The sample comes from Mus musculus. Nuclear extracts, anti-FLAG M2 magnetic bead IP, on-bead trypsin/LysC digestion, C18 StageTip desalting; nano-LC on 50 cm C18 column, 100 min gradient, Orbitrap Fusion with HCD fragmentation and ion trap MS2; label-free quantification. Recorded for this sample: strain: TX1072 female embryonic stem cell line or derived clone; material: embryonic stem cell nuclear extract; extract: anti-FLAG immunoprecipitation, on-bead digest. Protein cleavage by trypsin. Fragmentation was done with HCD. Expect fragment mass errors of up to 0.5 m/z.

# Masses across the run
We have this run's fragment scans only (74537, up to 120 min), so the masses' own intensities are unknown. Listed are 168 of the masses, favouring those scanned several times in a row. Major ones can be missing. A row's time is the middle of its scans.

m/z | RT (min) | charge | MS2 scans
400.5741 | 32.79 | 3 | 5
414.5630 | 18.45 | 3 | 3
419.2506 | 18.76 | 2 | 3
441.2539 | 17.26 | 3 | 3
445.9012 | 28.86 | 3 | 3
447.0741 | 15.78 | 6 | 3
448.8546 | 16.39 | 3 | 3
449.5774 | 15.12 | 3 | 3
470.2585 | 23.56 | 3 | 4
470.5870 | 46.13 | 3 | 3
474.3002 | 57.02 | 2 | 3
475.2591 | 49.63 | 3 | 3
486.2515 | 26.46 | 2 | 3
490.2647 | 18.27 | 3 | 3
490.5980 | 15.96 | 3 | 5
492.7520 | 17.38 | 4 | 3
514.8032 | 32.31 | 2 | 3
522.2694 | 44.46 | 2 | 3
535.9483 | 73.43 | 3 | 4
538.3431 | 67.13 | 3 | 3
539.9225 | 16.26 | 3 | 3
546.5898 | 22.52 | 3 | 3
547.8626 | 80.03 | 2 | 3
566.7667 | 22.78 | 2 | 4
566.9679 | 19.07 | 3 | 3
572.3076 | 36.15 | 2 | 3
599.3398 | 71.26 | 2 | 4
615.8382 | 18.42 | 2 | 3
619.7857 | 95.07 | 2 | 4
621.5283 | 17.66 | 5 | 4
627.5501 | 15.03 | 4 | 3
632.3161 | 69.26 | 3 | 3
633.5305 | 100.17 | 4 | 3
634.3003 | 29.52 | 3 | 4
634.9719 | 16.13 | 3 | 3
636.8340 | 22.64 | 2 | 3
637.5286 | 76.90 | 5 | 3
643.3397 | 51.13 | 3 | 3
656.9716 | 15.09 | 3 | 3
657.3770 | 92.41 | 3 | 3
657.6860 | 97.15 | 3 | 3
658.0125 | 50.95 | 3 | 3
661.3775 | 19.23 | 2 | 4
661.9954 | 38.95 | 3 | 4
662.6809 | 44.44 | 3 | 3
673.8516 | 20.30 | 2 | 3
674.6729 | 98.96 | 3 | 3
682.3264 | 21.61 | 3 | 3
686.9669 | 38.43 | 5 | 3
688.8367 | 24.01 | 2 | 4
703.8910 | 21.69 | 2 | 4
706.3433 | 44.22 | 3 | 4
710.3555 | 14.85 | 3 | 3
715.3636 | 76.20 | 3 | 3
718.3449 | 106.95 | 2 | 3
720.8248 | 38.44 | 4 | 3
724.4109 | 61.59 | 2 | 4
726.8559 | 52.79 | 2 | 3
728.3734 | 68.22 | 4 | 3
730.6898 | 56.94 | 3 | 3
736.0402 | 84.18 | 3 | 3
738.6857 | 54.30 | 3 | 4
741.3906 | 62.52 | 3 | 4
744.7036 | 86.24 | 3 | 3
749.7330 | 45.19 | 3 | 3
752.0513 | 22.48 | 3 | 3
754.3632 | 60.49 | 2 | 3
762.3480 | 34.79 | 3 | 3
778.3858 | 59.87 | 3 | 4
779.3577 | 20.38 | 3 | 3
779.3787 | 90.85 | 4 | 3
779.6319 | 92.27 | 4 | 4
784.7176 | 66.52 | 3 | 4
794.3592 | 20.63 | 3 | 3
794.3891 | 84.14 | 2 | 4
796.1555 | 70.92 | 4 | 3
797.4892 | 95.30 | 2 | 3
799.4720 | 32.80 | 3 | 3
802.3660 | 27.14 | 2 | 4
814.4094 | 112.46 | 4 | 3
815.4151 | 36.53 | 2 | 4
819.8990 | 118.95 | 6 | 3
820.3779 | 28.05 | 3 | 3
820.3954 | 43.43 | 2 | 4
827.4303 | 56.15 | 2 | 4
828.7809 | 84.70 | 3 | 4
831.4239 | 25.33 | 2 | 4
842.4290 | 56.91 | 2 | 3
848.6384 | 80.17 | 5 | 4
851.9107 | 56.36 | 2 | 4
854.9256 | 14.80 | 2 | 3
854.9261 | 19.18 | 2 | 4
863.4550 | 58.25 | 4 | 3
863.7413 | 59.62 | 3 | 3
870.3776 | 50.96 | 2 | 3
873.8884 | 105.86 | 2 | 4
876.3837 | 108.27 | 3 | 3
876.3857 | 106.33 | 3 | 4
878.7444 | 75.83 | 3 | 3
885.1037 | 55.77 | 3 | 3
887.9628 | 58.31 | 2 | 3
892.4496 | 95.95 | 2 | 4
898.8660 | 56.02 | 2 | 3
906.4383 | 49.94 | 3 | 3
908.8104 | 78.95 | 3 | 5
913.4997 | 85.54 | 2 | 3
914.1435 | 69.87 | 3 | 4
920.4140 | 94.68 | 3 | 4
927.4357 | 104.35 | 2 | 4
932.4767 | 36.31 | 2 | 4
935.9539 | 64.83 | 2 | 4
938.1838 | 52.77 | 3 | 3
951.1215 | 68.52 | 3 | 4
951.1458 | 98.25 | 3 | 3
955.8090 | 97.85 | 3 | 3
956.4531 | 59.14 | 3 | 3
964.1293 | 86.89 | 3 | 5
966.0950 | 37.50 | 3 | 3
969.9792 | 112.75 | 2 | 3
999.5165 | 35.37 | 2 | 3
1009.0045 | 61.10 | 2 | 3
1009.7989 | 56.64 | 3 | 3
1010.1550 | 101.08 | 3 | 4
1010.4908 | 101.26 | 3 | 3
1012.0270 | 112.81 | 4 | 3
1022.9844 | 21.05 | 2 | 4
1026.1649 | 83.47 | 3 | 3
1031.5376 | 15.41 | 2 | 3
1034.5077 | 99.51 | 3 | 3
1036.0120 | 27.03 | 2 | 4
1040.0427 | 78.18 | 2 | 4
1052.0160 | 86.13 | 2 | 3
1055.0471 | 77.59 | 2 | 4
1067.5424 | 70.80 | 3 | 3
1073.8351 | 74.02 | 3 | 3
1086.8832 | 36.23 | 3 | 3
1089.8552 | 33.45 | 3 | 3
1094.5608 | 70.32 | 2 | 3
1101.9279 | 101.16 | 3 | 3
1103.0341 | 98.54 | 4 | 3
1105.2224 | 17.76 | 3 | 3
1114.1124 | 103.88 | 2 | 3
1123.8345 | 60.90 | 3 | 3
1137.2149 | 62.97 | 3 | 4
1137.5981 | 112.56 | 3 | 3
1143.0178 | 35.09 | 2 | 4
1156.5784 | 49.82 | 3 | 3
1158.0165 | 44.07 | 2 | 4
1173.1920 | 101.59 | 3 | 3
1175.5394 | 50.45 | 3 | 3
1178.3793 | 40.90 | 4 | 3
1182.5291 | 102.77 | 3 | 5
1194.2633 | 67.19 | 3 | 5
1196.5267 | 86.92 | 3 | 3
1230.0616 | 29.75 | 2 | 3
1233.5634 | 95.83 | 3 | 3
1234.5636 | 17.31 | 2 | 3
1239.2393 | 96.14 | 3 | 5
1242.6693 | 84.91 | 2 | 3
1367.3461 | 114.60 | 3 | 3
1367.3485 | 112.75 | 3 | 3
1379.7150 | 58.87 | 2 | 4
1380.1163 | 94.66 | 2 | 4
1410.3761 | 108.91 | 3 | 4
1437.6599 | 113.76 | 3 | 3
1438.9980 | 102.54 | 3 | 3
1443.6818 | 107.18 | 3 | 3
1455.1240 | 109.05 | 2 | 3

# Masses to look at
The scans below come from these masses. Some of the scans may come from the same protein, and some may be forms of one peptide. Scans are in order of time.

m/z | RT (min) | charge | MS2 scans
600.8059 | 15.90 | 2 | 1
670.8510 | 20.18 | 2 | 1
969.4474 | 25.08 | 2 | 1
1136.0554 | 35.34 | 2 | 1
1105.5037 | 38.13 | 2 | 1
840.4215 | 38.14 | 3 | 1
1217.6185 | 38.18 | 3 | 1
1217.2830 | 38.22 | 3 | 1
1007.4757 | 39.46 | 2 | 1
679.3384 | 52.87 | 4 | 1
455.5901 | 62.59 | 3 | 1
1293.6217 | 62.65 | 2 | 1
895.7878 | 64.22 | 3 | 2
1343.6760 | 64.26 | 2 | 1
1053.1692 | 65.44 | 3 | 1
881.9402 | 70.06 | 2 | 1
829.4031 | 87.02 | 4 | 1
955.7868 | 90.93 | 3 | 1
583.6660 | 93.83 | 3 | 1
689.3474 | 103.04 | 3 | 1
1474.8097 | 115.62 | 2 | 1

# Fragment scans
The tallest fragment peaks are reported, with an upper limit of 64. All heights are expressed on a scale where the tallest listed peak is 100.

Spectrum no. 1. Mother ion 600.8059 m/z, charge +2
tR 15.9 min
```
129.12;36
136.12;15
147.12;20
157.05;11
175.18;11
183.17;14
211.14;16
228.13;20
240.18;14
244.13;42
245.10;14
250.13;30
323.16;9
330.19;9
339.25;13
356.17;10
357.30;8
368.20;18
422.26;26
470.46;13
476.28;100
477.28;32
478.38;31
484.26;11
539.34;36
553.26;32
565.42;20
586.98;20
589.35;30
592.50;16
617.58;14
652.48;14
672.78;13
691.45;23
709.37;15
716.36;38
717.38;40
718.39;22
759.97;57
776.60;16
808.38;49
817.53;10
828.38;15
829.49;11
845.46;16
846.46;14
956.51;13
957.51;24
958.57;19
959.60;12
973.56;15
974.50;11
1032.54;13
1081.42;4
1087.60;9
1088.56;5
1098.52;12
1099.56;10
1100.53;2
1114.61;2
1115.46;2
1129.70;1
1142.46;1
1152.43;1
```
What each peak is: 129.12 y1-H2O, 147.12 y1, 211.14 b2-NH3, 228.13 b2, 250.13 y2, 339.25 b3-NH3, 356.17 b3, 476.28 y4, 477.28 y4 isotope, 484.26 b4, 589.35 y5, 717.38 y6, 718.39 y6 isotope, 828.38 y7-NH3, 845.46 y7, 973.56 y8, 974.50 y8 isotope, 1087.60 y9, 1088.56 y9 isotope
Leading candidate: LNQQQLPECK
Confidence: near certain
Lower-ranked matches: none close
From: 28S rRNA (uridine-N(3))-methyltransferase (Spout1, Q3UHX9)

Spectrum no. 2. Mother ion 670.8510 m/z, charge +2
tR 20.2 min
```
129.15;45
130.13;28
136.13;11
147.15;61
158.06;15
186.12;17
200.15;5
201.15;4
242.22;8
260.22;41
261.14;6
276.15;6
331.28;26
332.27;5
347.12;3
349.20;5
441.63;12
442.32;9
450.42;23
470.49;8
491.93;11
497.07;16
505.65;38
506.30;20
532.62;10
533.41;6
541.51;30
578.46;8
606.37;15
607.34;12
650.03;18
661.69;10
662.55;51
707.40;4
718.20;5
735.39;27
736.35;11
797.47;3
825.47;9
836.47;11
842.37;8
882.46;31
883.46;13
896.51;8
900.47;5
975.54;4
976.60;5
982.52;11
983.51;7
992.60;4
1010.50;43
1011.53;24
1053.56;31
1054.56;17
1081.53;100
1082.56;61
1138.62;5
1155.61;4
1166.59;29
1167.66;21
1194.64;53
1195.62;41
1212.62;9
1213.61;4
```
What each peak is: 129.15 y1-H2O, 136.13 imm. Y, 147.15 y1, 158.06 a2, 186.12 b2, 242.22 y2-H2O, 260.22 y2, 331.28 y3, 349.20 b3, 442.32 y4-NH3, 541.51 b9 2+, 606.37 y5 or b5, 661.69 parent-H2O 2+, 707.40 a6, 718.20 b6-NH3, 735.39 y6 or b6, 836.47 y7, 882.46 b7, 883.46 b7 isotope, 975.54 y8-NH3, 982.52 a8, 992.60 y8, 1010.50 b8, 1011.53 b8 isotope, 1081.53 b9, 1082.56 b9 isotope, 1138.62 y9-NH3, 1155.61 y9, 1166.59 a10, 1194.64 b10, 1195.62 b10 isotope
Leading candidate: NAYRTEFQALK
Confidence: near certain
Lower-ranked matches: none close
From: Neurabin-1 (Ppp1r9a, H3BJD6)

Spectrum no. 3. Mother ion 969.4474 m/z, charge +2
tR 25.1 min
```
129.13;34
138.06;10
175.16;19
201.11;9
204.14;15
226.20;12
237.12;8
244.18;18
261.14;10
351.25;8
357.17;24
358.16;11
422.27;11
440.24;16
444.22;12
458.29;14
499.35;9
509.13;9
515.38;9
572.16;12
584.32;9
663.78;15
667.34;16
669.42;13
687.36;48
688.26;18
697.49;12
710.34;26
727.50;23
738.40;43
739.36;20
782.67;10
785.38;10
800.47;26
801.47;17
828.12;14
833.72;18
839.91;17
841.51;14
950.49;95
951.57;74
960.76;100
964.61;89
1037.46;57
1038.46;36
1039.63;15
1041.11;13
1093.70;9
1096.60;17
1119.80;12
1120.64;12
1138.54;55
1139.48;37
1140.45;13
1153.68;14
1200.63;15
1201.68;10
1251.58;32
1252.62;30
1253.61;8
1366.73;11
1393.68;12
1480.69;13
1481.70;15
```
What each peak is: 175.16 y1, 226.20 b2-H2O, 244.18 b2, 357.17 b3, 422.27 y4, 440.24 b4-H2O, 458.29 b4, 509.13 y5, 515.38 b5, 667.34 y7, 669.42 b7-H2O, 687.36 b7, 688.26 b7 isotope, 738.40 y8, 739.36 y8 isotope, 800.47 b8, 801.47 b8 isotope, 950.49 y10, 960.76 parent-H2O 2+, 1037.46 y11, 1038.46 y11 isotope, 1138.54 y12, 1139.48 y12 isotope, 1200.63 b12, 1201.68 b12 isotope, 1251.58 y13, 1252.62 y13 isotope, 1366.73 y14, 1480.69 y16
Leading candidate: KDLTGGDLTSPDASASSCGR
Confidence: near certain
Lower-ranked matches: none close
From: Neurabin-1 (Ppp1r9a, H3BJD6)

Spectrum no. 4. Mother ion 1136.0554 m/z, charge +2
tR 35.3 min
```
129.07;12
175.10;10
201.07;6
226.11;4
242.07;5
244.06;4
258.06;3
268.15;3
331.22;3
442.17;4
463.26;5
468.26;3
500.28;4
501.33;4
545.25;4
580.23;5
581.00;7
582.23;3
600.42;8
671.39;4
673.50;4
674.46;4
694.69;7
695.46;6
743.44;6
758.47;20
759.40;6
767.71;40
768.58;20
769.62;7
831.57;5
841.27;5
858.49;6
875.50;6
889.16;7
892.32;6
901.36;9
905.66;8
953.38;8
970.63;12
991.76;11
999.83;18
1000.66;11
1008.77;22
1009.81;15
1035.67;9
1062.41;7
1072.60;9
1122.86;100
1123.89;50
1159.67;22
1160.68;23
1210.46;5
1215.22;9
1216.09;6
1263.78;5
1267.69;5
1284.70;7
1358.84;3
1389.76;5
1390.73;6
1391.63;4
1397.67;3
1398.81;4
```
What each peak is: 129.07 y1-H2O, 201.07 b2, 442.17 b4, 463.26 y5, 545.25 b5, 600.42 y6, 671.39 y7, 758.47 y8, 970.63 y10, 1267.69 y13-NH3, 1397.67 b13-NH3, 1398.81 y14
Leading candidate: EAIQCVDNNQSVLVSAHTSAGK
Confidence: very likely
Lower-ranked matches: none close
From: Exosome RNA helicase MTR4 (Mtrex, Q9CZU3)

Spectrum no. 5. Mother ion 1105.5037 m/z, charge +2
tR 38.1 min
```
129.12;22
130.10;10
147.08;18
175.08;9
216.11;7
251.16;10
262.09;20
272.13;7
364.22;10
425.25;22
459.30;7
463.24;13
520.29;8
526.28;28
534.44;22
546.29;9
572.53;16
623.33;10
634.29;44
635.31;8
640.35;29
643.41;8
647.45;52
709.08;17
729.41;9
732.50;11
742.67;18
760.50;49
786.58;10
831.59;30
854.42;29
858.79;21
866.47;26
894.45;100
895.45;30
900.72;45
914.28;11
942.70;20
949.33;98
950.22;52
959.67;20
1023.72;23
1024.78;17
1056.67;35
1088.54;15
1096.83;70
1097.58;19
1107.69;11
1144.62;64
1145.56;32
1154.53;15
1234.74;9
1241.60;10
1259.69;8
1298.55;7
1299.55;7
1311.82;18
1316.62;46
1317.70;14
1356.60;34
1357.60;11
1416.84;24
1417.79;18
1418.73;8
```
What each peak is: 129.12 y1-H2O, 147.08 y1, 262.09 y2, 425.25 y3, 520.29 b4, 526.28 y4, 623.33 y5-NH3, 634.29 b5, 635.31 b5 isotope, 640.35 y5, 729.41 b12 2+, 854.42 y7, 866.47 a7, 894.45 b7, 895.45 b7 isotope, 1056.67 y9, 1096.83 parent-H2O 2+, 1154.53 b9, 1241.60 b10, 1298.55 y11-H2O, 1299.55 y11-NH3, 1316.62 y11, 1317.70 y11 isotope, 1356.60 b11, 1357.60 b11 isotope
Leading candidate: AREYNPYPYSDTINTYDK
Confidence: near certain
Lower-ranked matches: none close
From: CLIP-associating protein 1 (Clasp1, Q80TV8)

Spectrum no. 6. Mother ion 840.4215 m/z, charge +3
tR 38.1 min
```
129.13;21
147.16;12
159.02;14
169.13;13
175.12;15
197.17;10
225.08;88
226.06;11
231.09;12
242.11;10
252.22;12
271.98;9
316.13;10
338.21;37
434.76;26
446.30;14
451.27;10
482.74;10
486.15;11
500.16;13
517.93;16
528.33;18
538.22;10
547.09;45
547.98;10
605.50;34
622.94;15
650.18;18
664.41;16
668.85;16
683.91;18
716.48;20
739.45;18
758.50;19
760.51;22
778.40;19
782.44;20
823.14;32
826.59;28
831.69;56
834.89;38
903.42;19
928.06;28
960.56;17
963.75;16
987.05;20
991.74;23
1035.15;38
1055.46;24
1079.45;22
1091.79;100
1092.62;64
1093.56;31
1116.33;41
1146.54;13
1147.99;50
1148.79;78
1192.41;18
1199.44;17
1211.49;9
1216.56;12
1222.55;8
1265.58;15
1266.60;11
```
What each peak is: 175.12 y1, 197.17 a2, 225.08 b2, 338.21 b3, 451.27 b4, 517.93 b9 2+, 538.22 b5, 547.09 y5, 547.98 y5 isotope, 622.94 b11 2+, 760.51 y7, 831.69 y8, 834.89 parent-H2O 3+, 960.56 y9, 987.05 b18 2+, 991.74 y18 2+, 1035.15 y19 2+, 1091.79 y20 2+, 1146.54 y11, 1147.99 y21 2+, 1216.56 y22 2+
Leading candidate: SHILSPRNEPLEDAEANVVGSER
Confidence: near certain
Lower-ranked matches: none close
From: Neurabin-1 (Ppp1r9a, H3BJD6)

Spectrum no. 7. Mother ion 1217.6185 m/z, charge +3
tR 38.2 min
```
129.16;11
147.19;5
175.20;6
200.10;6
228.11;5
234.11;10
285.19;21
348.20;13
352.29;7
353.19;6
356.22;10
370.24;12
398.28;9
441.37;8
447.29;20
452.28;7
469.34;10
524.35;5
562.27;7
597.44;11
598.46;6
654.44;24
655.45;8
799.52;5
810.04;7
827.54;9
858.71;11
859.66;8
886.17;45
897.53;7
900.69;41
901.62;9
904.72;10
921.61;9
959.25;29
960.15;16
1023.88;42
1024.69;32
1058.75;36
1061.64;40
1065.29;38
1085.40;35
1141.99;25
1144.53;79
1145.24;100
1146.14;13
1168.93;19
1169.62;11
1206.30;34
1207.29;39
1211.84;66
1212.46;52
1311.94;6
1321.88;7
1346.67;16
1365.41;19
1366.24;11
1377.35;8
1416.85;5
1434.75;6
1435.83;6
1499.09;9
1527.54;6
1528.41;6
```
What each peak is: 129.16 y1-H2O, 147.19 y1, 200.10 a2, 228.11 b2, 234.11 y2, 285.19 b3, 348.20 y3, 370.24 a4, 398.28 b4, 441.37 a5, 447.29 y4, 452.28 b5-NH3, 469.34 b5, 562.27 y5, 597.44 b6, 598.46 b6 isotope, 654.44 b7, 655.45 b7 isotope, 858.71 b18-H2O 2+, 904.72 y27-H2O 3+ or b10-NH3, 921.61 b10, 959.25 y19 2+, 1061.64 y32 3+, 1065.29 y21 2+, 1141.99 y35 3+, 1168.93 b36 3+, 1206.30 y24 2+, 1321.88 y26 2+, 1365.41 y27 2+, 1499.09 y30 2+, 1527.54 y31 2+
Leading candidate: LNGIAKGPGLSTEPSVPDAQVSTRPSQSAGNADVNSK picked at isotope +1
Confidence: likely
Lower-ranked matches: LNGIAKGPGLSTEPSVPDAQ[Deamidated]VSTRPSQSAGNADVNSK (long shot)
From: 28S rRNA (cytosine-C(5))-methyltransferase (Nop2, Q922K7), if the peptide is right

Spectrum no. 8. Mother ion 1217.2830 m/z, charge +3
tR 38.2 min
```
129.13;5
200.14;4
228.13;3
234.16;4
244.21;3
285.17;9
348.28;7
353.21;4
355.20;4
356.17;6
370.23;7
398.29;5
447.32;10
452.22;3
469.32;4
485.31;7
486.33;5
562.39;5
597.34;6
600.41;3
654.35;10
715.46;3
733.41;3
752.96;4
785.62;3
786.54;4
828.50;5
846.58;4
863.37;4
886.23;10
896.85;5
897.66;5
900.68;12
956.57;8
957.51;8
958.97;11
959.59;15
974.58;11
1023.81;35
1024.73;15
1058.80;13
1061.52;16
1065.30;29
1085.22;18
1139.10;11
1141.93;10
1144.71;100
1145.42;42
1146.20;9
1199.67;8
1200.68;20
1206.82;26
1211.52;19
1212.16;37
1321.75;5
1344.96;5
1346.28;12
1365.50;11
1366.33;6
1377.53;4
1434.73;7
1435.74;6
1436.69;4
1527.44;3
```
What each peak is: 129.13 y1-H2O, 200.14 a2, 228.13 b2, 234.16 y2, 285.17 b3, 348.28 y3, 370.23 a4, 398.29 b4, 447.32 y4, 452.22 b5-NH3, 469.32 b5, 562.39 y5, 597.34 b6, 654.35 b7, 733.41 b8-H2O, 958.97 y19 2+, 1061.52 y32 3+, 1065.30 y21 2+, 1085.22 y33 3+, 1141.93 y35 3+, 1206.82 y24 2+, 1211.52 parent-H2O 3+, 1321.75 y26 2+, 1344.96 b27 2+, 1365.50 y27 2+, 1527.44 y31 2+
Leading candidate: LNGIAKGPGLSTEPSVPDAQVSTRPSQSAGNADVNSK
Confidence: very likely
Lower-ranked matches: none close
From: 28S rRNA (cytosine-C(5))-methyltransferase (Nop2, Q922K7)

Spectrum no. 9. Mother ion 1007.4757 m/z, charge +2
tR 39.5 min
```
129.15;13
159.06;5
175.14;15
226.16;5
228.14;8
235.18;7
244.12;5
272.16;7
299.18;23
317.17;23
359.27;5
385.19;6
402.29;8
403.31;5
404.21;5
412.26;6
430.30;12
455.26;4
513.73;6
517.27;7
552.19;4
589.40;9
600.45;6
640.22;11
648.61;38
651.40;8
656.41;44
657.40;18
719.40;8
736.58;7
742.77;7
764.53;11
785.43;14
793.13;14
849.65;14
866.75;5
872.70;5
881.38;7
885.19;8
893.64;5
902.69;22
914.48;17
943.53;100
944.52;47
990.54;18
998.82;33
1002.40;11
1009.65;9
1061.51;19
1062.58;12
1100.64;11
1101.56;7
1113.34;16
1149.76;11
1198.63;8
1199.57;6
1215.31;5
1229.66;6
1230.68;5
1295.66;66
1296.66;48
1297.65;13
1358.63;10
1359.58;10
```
What each peak is: 159.06 b2, 175.14 y1, 228.14 b3-H2O, 299.18 b4-H2O, 317.17 b4, 402.29 a5, 412.26 b5-H2O, 430.30 b5, 517.27 b6, 648.61 y11 2+, 656.41 y6, 657.40 y6 isotope, 719.40 b8, 785.43 y7, 793.13 y14 2+, 849.65 y15 2+, 885.19 y16 2+, 914.48 y8, 998.82 parent-H2O 2+, 1061.51 y9, 1062.58 y9 isotope, 1100.64 b11, 1101.56 b11 isotope, 1198.63 y10, 1199.57 y10 isotope, 1229.66 b12, 1230.68 b12 isotope, 1295.66 y11, 1296.66 y11 isotope, 1358.63 b13, 1359.58 b13 isotope
Leading candidate: ASSAISSDPHFEEPGPMVR
Confidence: near certain
Lower-ranked matches: none close
From: Protein PRRC2A (Prrc2a, Q7TSC1)

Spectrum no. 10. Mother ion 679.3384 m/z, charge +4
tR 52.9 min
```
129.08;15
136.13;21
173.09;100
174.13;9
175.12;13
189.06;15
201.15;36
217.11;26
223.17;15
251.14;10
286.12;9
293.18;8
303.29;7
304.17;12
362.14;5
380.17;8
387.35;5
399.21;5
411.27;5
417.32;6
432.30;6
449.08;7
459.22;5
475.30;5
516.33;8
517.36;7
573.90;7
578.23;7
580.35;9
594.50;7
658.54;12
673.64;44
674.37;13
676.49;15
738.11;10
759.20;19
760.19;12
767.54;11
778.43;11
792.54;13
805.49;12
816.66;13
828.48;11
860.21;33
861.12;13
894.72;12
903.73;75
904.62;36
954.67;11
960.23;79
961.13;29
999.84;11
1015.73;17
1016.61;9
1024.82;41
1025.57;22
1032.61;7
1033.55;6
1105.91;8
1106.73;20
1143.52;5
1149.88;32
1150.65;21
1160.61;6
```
What each peak is: 136.13 imm. Y, 173.09 a2, 201.15 b2, 303.29 y2, 399.21 b4-H2O, 417.32 b4, 432.30 y3, 573.90 y14 3+, 658.54 y5-H2O, 676.49 y5, 738.11 y18 3+, 759.20 y12 2+, 805.49 y6, 816.66 y13 2+, 860.21 y14 2+, 894.72 y15-H2O 2+, 903.73 y15 2+, 960.23 y16 2+, 1015.73 y17-H2O 2+ or y8-NH3, 1024.82 y17 2+, 1032.61 y8, 1149.88 y19 2+, 1160.61 y9
Leading candidate: SLSESYELSSDLQDKQVEMLERK
Confidence: near certain
Lower-ranked matches: none close
From: IQ motif and SEC7 domain-containing protein 1 (Iqsec1, Q8R0S2)

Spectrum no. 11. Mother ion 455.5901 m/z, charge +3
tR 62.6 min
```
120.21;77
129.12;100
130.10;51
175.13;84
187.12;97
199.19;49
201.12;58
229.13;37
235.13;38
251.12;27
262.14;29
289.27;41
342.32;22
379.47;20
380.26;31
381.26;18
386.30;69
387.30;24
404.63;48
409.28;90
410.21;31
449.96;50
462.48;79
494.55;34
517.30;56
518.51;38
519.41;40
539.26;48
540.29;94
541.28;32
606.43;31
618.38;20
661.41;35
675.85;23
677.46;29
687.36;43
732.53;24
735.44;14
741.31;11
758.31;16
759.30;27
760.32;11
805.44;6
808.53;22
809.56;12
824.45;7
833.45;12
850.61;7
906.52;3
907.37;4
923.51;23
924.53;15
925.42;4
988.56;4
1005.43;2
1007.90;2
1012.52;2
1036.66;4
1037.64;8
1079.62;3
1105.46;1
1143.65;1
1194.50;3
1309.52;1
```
What each peak is: 120.21 imm. F, 129.12 y1-H2O, 289.27 y3, 386.30 y4, 387.30 y4 isotope, 404.63 y7 2+, 449.96 parent-H2O 3+, 462.48 y8 2+, 539.26 b9 2+ or b5-H2O, 661.41 y6, 808.53 y7, 809.56 y7 isotope, 833.45 b7-H2O, 906.52 y8-NH3, 923.51 y8, 924.53 y8 isotope, 1036.66 y9
Leading candidate: QSIIDFFKPAAK
Confidence: near certain
Lower-ranked matches: none close
From: SMC5-SMC6 complex localization factor protein 2 (Slf2, Q6P9P0)

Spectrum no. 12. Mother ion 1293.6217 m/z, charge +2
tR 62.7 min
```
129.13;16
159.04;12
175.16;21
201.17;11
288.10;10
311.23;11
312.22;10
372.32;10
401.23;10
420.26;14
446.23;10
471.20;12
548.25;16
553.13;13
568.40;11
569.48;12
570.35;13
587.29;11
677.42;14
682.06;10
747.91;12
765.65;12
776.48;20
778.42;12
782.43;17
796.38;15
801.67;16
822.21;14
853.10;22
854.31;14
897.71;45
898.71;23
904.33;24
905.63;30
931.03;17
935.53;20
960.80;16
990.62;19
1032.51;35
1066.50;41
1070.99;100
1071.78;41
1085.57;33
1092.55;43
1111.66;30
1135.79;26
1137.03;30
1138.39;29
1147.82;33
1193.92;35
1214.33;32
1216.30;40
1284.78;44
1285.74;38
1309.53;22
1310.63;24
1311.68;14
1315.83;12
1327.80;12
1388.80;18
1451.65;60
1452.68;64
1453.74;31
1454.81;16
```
Against scan 10, this peptide measures about 128.10 Da lighter. Recurring here: that scan's b2. Shifted by that mass: scan 10's y2 to 175.16 (y1 here), y5 to 548.25 (y4 here), y6 to 677.42 (y5 here), y8 to 904.33 (y7 here), y9 to 1032.51 (y8 here).
What each peak is: 175.16 y1, 201.17 b2, 288.10 b3, 548.25 y4, 677.42 y5, 776.48 y6, 778.42 b7-H2O, 796.38 b7, 904.33 y7, 1032.51 y8, 1085.57 y18 2+ or b19 2+, 1147.82 y9, 1193.92 y20 2+, 1284.78 parent-H2O 2+, 1388.80 y11
Leading candidate: SLSESYELSSDLQDKQVEMLER
Confidence: near certain
Lower-ranked matches: none close
From: IQ motif and SEC7 domain-containing protein 1 (Iqsec1, Q8R0S2)

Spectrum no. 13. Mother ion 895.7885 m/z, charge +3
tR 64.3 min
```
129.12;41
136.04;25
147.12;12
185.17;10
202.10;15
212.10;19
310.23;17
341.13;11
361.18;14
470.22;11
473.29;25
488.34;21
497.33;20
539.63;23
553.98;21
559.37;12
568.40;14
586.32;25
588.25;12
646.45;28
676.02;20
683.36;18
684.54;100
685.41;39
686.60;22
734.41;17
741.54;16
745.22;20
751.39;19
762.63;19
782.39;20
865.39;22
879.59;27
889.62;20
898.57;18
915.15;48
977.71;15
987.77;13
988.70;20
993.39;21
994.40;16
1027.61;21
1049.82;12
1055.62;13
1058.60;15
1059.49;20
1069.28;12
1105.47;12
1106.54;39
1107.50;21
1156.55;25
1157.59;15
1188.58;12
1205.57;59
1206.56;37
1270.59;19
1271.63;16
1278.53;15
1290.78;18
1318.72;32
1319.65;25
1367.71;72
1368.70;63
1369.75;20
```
What each peak is: 129.12 y1-H2O, 136.04 imm. Y, 147.12 y1, 185.17 b2-NH3, 202.10 b2, 310.23 y2, 473.29 y3, 497.33 b8 2+, 553.98 b9 2+, 568.40 y4-H2O, 586.32 y4, 588.25 b5, 684.54 y11 2+, 685.41 y5, 686.60 y5 isotope, 751.39 b6, 865.39 b7, 898.57 y7, 993.39 b8, 994.40 b8 isotope, 1027.61 y8, 1049.82 y17 2+, 1106.54 b9, 1107.50 b9 isotope, 1156.55 y9, 1157.59 y9 isotope, 1188.58 b20 2+ or b10-NH3, 1205.57 b10, 1206.56 b10 isotope, 1270.59 y10 or b21 2+, 1318.72 b11, 1319.65 b11 isotope, 1367.71 y11, 1368.70 y11 isotope
Leading candidate: NSEEQYNKIVIPNEENVVIYYK
Confidence: near certain
Lower-ranked matches: none close
From: Exosome RNA helicase MTR4 (Mtrex, Q9CZU3)

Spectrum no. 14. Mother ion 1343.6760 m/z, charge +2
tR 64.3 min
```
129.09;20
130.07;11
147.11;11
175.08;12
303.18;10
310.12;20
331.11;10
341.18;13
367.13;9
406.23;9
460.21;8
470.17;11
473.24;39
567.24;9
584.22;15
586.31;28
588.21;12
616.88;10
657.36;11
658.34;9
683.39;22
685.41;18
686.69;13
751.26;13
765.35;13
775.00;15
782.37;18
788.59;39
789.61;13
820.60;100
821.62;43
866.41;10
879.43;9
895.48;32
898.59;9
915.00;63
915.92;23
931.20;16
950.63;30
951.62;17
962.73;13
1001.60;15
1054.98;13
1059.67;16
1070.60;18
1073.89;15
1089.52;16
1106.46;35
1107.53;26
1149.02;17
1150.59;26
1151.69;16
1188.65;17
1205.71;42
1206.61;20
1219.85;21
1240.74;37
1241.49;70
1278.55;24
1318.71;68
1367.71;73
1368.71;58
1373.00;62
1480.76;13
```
What each peak is: 129.09 y1-H2O, 147.11 y1, 303.18 a3, 310.12 y2, 331.11 b3, 460.21 b4, 473.24 y3, 586.31 y4, 588.21 b5, 685.41 y5, 751.26 b6, 765.35 b13 2+, 898.59 y7, 1089.52 b9-NH3, 1106.46 b9, 1107.53 b9 isotope, 1188.65 b20 2+ or b10-NH3, 1205.71 b10, 1206.61 b10 isotope, 1318.71 b11, 1367.71 y11, 1368.71 y11 isotope, 1480.76 y12
Leading candidate: NSEEQYNKIVIPNEENVVIYYK picked at isotope +1
Confidence: near certain
Lower-ranked matches: none close
From: Exosome RNA helicase MTR4 (Mtrex, Q9CZU3)

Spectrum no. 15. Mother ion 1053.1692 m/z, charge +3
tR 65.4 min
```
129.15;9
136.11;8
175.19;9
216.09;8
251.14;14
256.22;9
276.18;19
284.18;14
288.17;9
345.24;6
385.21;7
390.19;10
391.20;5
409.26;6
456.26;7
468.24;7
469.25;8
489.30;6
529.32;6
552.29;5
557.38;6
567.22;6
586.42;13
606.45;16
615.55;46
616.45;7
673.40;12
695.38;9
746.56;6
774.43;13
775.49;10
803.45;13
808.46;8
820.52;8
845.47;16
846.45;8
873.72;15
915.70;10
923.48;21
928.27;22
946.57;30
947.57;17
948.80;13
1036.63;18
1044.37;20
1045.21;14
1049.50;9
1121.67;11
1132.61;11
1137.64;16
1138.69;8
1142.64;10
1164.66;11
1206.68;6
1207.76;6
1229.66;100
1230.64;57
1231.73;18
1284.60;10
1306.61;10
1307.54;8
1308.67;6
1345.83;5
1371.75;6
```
What each peak is: 129.15 y1-H2O, 256.22 a3, 276.18 y2, 284.18 b3, 456.26 b5, 567.22 y5, 606.45 y6-H2O, 695.38 y7, 808.46 y8, 845.47 b27 3+ or a10, 873.72 y17 2+, 1044.37 y21 2+, 1132.61 y11-H2O, 1137.64 b24-H2O 2+, 1142.64 y23 2+, 1229.66 a14, 1306.61 y13, 1307.54 y13 isotope
Leading candidate: GEPGDSGESGVPGMPGPRGEVGERGLAGHPGEK picked at isotope +1
Confidence: very likely
Lower-ranked matches: none close
From: Collagen, type XXII, alpha 1 (Col22a1, E9Q7P1)

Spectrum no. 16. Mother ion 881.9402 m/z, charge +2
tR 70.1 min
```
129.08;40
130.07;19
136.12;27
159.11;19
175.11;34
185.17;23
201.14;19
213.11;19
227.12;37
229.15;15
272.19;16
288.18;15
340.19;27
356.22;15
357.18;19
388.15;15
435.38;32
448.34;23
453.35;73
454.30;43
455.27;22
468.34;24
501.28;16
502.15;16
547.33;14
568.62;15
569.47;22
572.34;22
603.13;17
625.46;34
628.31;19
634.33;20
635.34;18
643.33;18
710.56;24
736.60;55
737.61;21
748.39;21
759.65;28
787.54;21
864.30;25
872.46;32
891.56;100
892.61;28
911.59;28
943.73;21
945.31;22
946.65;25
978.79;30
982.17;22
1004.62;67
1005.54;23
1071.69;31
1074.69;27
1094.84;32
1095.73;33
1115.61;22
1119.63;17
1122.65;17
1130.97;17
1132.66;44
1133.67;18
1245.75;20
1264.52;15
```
What each peak is: 129.08 y1-H2O, 448.34 y4, 547.33 y5, 634.33 y6, 736.60 y14 2+, 872.46 b8, 891.56 y9, 892.61 y9 isotope, 1004.62 y10, 1005.54 y10 isotope, 1115.61 y11-NH3, 1132.66 y11, 1133.67 y11 isotope, 1245.75 y12
Leading candidate: MGCPELQIGEASVTSLK
Confidence: near certain
Lower-ranked matches: none close
From: Transmembrane protein 209 (Tmem209, Q8BRG8)

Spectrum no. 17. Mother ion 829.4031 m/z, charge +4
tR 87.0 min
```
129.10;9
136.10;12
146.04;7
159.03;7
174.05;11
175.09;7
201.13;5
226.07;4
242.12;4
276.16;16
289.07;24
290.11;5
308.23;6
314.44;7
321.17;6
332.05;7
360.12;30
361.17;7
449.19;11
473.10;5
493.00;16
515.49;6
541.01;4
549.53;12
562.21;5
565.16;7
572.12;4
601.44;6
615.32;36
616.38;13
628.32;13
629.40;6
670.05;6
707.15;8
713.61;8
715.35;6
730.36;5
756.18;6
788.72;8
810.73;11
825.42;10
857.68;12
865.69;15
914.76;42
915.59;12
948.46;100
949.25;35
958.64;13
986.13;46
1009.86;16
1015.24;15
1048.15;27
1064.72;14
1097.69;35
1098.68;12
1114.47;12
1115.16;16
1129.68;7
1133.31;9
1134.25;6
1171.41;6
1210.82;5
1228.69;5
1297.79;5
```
What each peak is: 146.04 a1, 159.03 imm. W, 174.05 b1, 289.07 b2, 308.23 y5 2+, 332.05 a3, 360.12 b3, 361.17 b3 isotope, 473.10 b4, 615.32 y5, 616.38 y5 isotope, 730.36 y6, 788.72 y19 3+, 865.69 y21 3+, 914.76 b15 2+ or y22 3+, 948.46 y23 3+, 986.13 y24 3+, 1009.86 y25 3+, 1015.24 y16 2+, 1048.15 y26 3+, 1064.72 y17 2+, 1133.31 y18 2+, 1297.79 y21 2+
Leading candidate: [Acetyl]-MDALTFDDVHVHFTREEWSLLDPSQKR
Confidence: near certain
Lower-ranked matches: none close
From: Predicted gene 17067 (Gm17067, E9Q6S4)

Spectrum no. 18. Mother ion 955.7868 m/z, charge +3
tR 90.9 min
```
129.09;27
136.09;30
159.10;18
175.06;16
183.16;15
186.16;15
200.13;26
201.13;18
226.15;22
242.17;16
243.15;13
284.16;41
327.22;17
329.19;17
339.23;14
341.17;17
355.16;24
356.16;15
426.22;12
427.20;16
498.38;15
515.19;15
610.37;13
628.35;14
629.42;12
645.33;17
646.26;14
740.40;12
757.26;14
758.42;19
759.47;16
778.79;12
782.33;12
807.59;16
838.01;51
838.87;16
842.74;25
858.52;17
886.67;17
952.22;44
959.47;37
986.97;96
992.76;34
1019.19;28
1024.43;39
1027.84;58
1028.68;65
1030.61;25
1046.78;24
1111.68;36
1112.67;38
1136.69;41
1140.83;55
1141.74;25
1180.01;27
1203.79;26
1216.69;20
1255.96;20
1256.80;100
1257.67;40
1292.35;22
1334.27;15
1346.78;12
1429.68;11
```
What each peak is: 159.10 imm. W, 175.06 y1, 183.16 b2-NH3, 200.13 b2, 329.19 b3, 426.22 y3-NH3, 515.19 b5, 645.33 y5, 740.40 b8 or y6-H2O, 758.42 y6, 807.59 y15 2+, 886.67 y17 2+, 1019.19 y19-H2O 2+, 1027.84 y19 2+, 1140.83 y22 2+
Leading candidate: AQEADAGPAPWASGPN[Deamidated]AACELVLTTMHR
Confidence: toss-up
Lower-ranked matches: AQEADAGPAPWASGPNAACELVLTTMHR[Deamidated] (long shot)
From: Rab11 family-interacting protein 5 (Rab11fip5, Q6ZQ33), if the peptide is right

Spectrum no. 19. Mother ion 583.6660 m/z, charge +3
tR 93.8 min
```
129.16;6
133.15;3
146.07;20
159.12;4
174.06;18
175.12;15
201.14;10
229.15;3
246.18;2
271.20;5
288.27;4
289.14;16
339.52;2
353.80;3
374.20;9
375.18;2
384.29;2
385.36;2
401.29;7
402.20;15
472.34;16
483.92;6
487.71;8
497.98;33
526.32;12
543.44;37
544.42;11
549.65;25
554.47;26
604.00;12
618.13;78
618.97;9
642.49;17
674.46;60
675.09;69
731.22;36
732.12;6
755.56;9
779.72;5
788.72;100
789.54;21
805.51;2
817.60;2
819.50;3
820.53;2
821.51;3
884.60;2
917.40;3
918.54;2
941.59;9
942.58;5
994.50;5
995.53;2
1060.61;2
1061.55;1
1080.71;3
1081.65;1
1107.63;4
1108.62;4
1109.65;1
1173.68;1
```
What each peak is: 146.07 a1, 174.06 b1, 175.12 y1, 201.14 y3 2+, 288.27 y2, 289.14 b2, 374.20 a3, 401.29 y3, 402.20 b3, 472.34 y4, 497.98 b8 2+, 526.32 y5-NH3 or y14 3+, 543.44 y5, 544.42 y5 isotope, 549.65 y10 2+, 554.47 b9 2+, 604.00 b10 2+, 618.13 y11 2+, 642.49 y6, 674.46 y12 2+, 675.09 b12 2+, 731.22 y13 2+, 755.56 y7, 788.72 y14 2+, 884.60 y8, 941.59 y9, 942.58 y9 isotope, 994.50 b8, 995.53 b8 isotope, 1080.71 y10-NH3, 1081.65 y10-NH3 isotope, 1107.63 b9
Leading candidate: [Acetyl]-MDILHRGELVAAILR
Confidence: near certain
Lower-ranked matches: none close
From: Isoform 3 of Kelch-like protein 13 (Klhl13, Q80TF4-3) (or a close relative)

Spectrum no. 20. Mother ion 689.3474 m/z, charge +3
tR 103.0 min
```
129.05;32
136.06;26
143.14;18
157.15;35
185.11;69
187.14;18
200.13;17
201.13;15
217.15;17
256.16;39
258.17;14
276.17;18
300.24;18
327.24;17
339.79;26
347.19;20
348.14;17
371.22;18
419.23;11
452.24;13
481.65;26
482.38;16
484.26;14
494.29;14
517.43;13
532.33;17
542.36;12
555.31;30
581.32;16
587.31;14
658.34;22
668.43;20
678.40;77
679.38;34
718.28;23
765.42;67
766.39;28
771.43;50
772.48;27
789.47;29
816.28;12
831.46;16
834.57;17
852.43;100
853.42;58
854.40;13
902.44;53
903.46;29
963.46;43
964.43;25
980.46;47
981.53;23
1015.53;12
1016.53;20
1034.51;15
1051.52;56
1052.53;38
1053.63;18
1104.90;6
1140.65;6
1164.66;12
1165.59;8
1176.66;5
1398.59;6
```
What each peak is: 129.05 y1-H2O or b3 2+, 157.15 a2, 185.11 b2, 256.16 b3, 258.17 y2-H2O, 276.17 y2, 327.24 a4, 339.79 y6 2+, 347.19 y3, 484.26 b5, 494.29 y4, 517.43 y10-H2O 2+, 555.31 b6, 581.32 y5, 668.43 b7, 678.40 y6, 679.38 y6 isotope, 765.42 y7, 766.39 y7 isotope, 771.43 b8, 772.48 b8 isotope, 852.43 y8, 853.42 y8 isotope, 902.44 b9, 903.46 b9 isotope, 963.46 y9-NH3, 964.43 y9-NH3 isotope, 980.46 y9, 981.53 y9 isotope, 1015.53 b10, 1034.51 y10-NH3, 1051.52 y10, 1052.53 y10 isotope, 1164.66 y11, 1165.59 y11 isotope, 1398.59 y13
Leading candidate: IAAVEALCMLAQSSPSFAEK
Confidence: near certain
Lower-ranked matches: none close
From: Integrator complex subunit 4 (Ints4, Q8CIM8)

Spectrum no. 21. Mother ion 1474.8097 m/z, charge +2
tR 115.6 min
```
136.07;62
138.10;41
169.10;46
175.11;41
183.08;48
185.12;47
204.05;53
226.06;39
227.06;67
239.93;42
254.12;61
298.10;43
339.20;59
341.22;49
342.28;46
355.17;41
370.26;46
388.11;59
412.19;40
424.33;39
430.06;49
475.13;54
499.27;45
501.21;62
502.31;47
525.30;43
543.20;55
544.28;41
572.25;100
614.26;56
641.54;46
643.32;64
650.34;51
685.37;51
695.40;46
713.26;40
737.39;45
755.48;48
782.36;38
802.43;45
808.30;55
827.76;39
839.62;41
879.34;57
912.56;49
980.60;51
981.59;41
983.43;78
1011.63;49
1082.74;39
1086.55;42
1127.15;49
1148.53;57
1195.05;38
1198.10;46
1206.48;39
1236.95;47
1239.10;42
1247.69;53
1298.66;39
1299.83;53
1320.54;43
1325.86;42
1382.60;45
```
What each peak is: no ion series assigned
Leading candidate: unknown

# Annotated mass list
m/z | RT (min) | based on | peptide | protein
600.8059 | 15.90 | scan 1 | LNQQQLPECK | Spout1
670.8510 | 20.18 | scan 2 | NAYRTEFQALK | Ppp1r9a
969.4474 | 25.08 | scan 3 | KDLTGGDLTSPDASASSCGR | Ppp1r9a
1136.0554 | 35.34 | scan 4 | EAIQCVDNNQSVLVSAHTSAGK | Mtrex
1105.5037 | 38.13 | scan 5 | AREYNPYPYSDTINTYDK | Clasp1
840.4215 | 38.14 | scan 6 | SHILSPRNEPLEDAEANVVGSER | Ppp1r9a
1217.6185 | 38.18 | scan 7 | LNGIAKGPGLSTEPSVPDAQVSTRPSQSAGNADVNSK picked at isotope +1 (uncertain) | Nop2, if the peptide is right
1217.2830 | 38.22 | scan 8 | LNGIAKGPGLSTEPSVPDAQVSTRPSQSAGNADVNSK | Nop2
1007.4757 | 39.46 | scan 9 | ASSAISSDPHFEEPGPMVR | Prrc2a
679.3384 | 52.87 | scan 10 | SLSESYELSSDLQDKQVEMLERK | Iqsec1
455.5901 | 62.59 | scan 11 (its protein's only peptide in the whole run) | QSIIDFFKPAAK | Slf2 (rests on one peptide)
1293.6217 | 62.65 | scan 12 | SLSESYELSSDLQDKQVEMLER | Iqsec1
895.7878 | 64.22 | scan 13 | NSEEQYNKIVIPNEENVVIYYK | Mtrex
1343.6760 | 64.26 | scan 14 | NSEEQYNKIVIPNEENVVIYYK picked at isotope +1 | Mtrex
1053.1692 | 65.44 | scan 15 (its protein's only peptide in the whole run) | GEPGDSGESGVPGMPGPRGEVGERGLAGHPGEK picked at isotope +1 | Col22a1 (rests on one peptide)
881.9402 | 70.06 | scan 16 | MGCPELQIGEASVTSLK | Tmem209
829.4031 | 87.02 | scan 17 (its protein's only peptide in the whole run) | [Acetyl]-MDALTFDDVHVHFTREEWSLLDPSQKR | Predicted gene 17067 (E9Q6S4) (rests on one peptide)
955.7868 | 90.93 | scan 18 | AQEADAGPAPWASGPN[Deamidated]AACELVLTTMHR (only a guess) | Rab11fip5, if the peptide is right
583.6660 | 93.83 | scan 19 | [Acetyl]-MDILHRGELVAAILR | Klhl13 (or a close relative)
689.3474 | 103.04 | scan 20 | IAAVEALCMLAQSSPSFAEK | Ints4
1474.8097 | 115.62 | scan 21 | unlabelled | -

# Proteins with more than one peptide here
- Scans 2, 3 and 6: 3 peptides of Neurabin-1 (Ppp1r9a, H3BJD6). These scans cover residues 21-31, 335-357 and 363-382 of its 1292 residues.
- Scans 4, 13 and 14: 2 peptides of Exosome RNA helicase MTR4 (Mtrex, Q9CZU3). These scans cover residues 144-165 and 605-626 of its 1040 residues.
- Scans 10 and 12: 2 peptides of IQ motif and SEC7 domain-containing protein 1 (Iqsec1, Q8R0S2). These scans cover residues 104-126 of its 961 residues.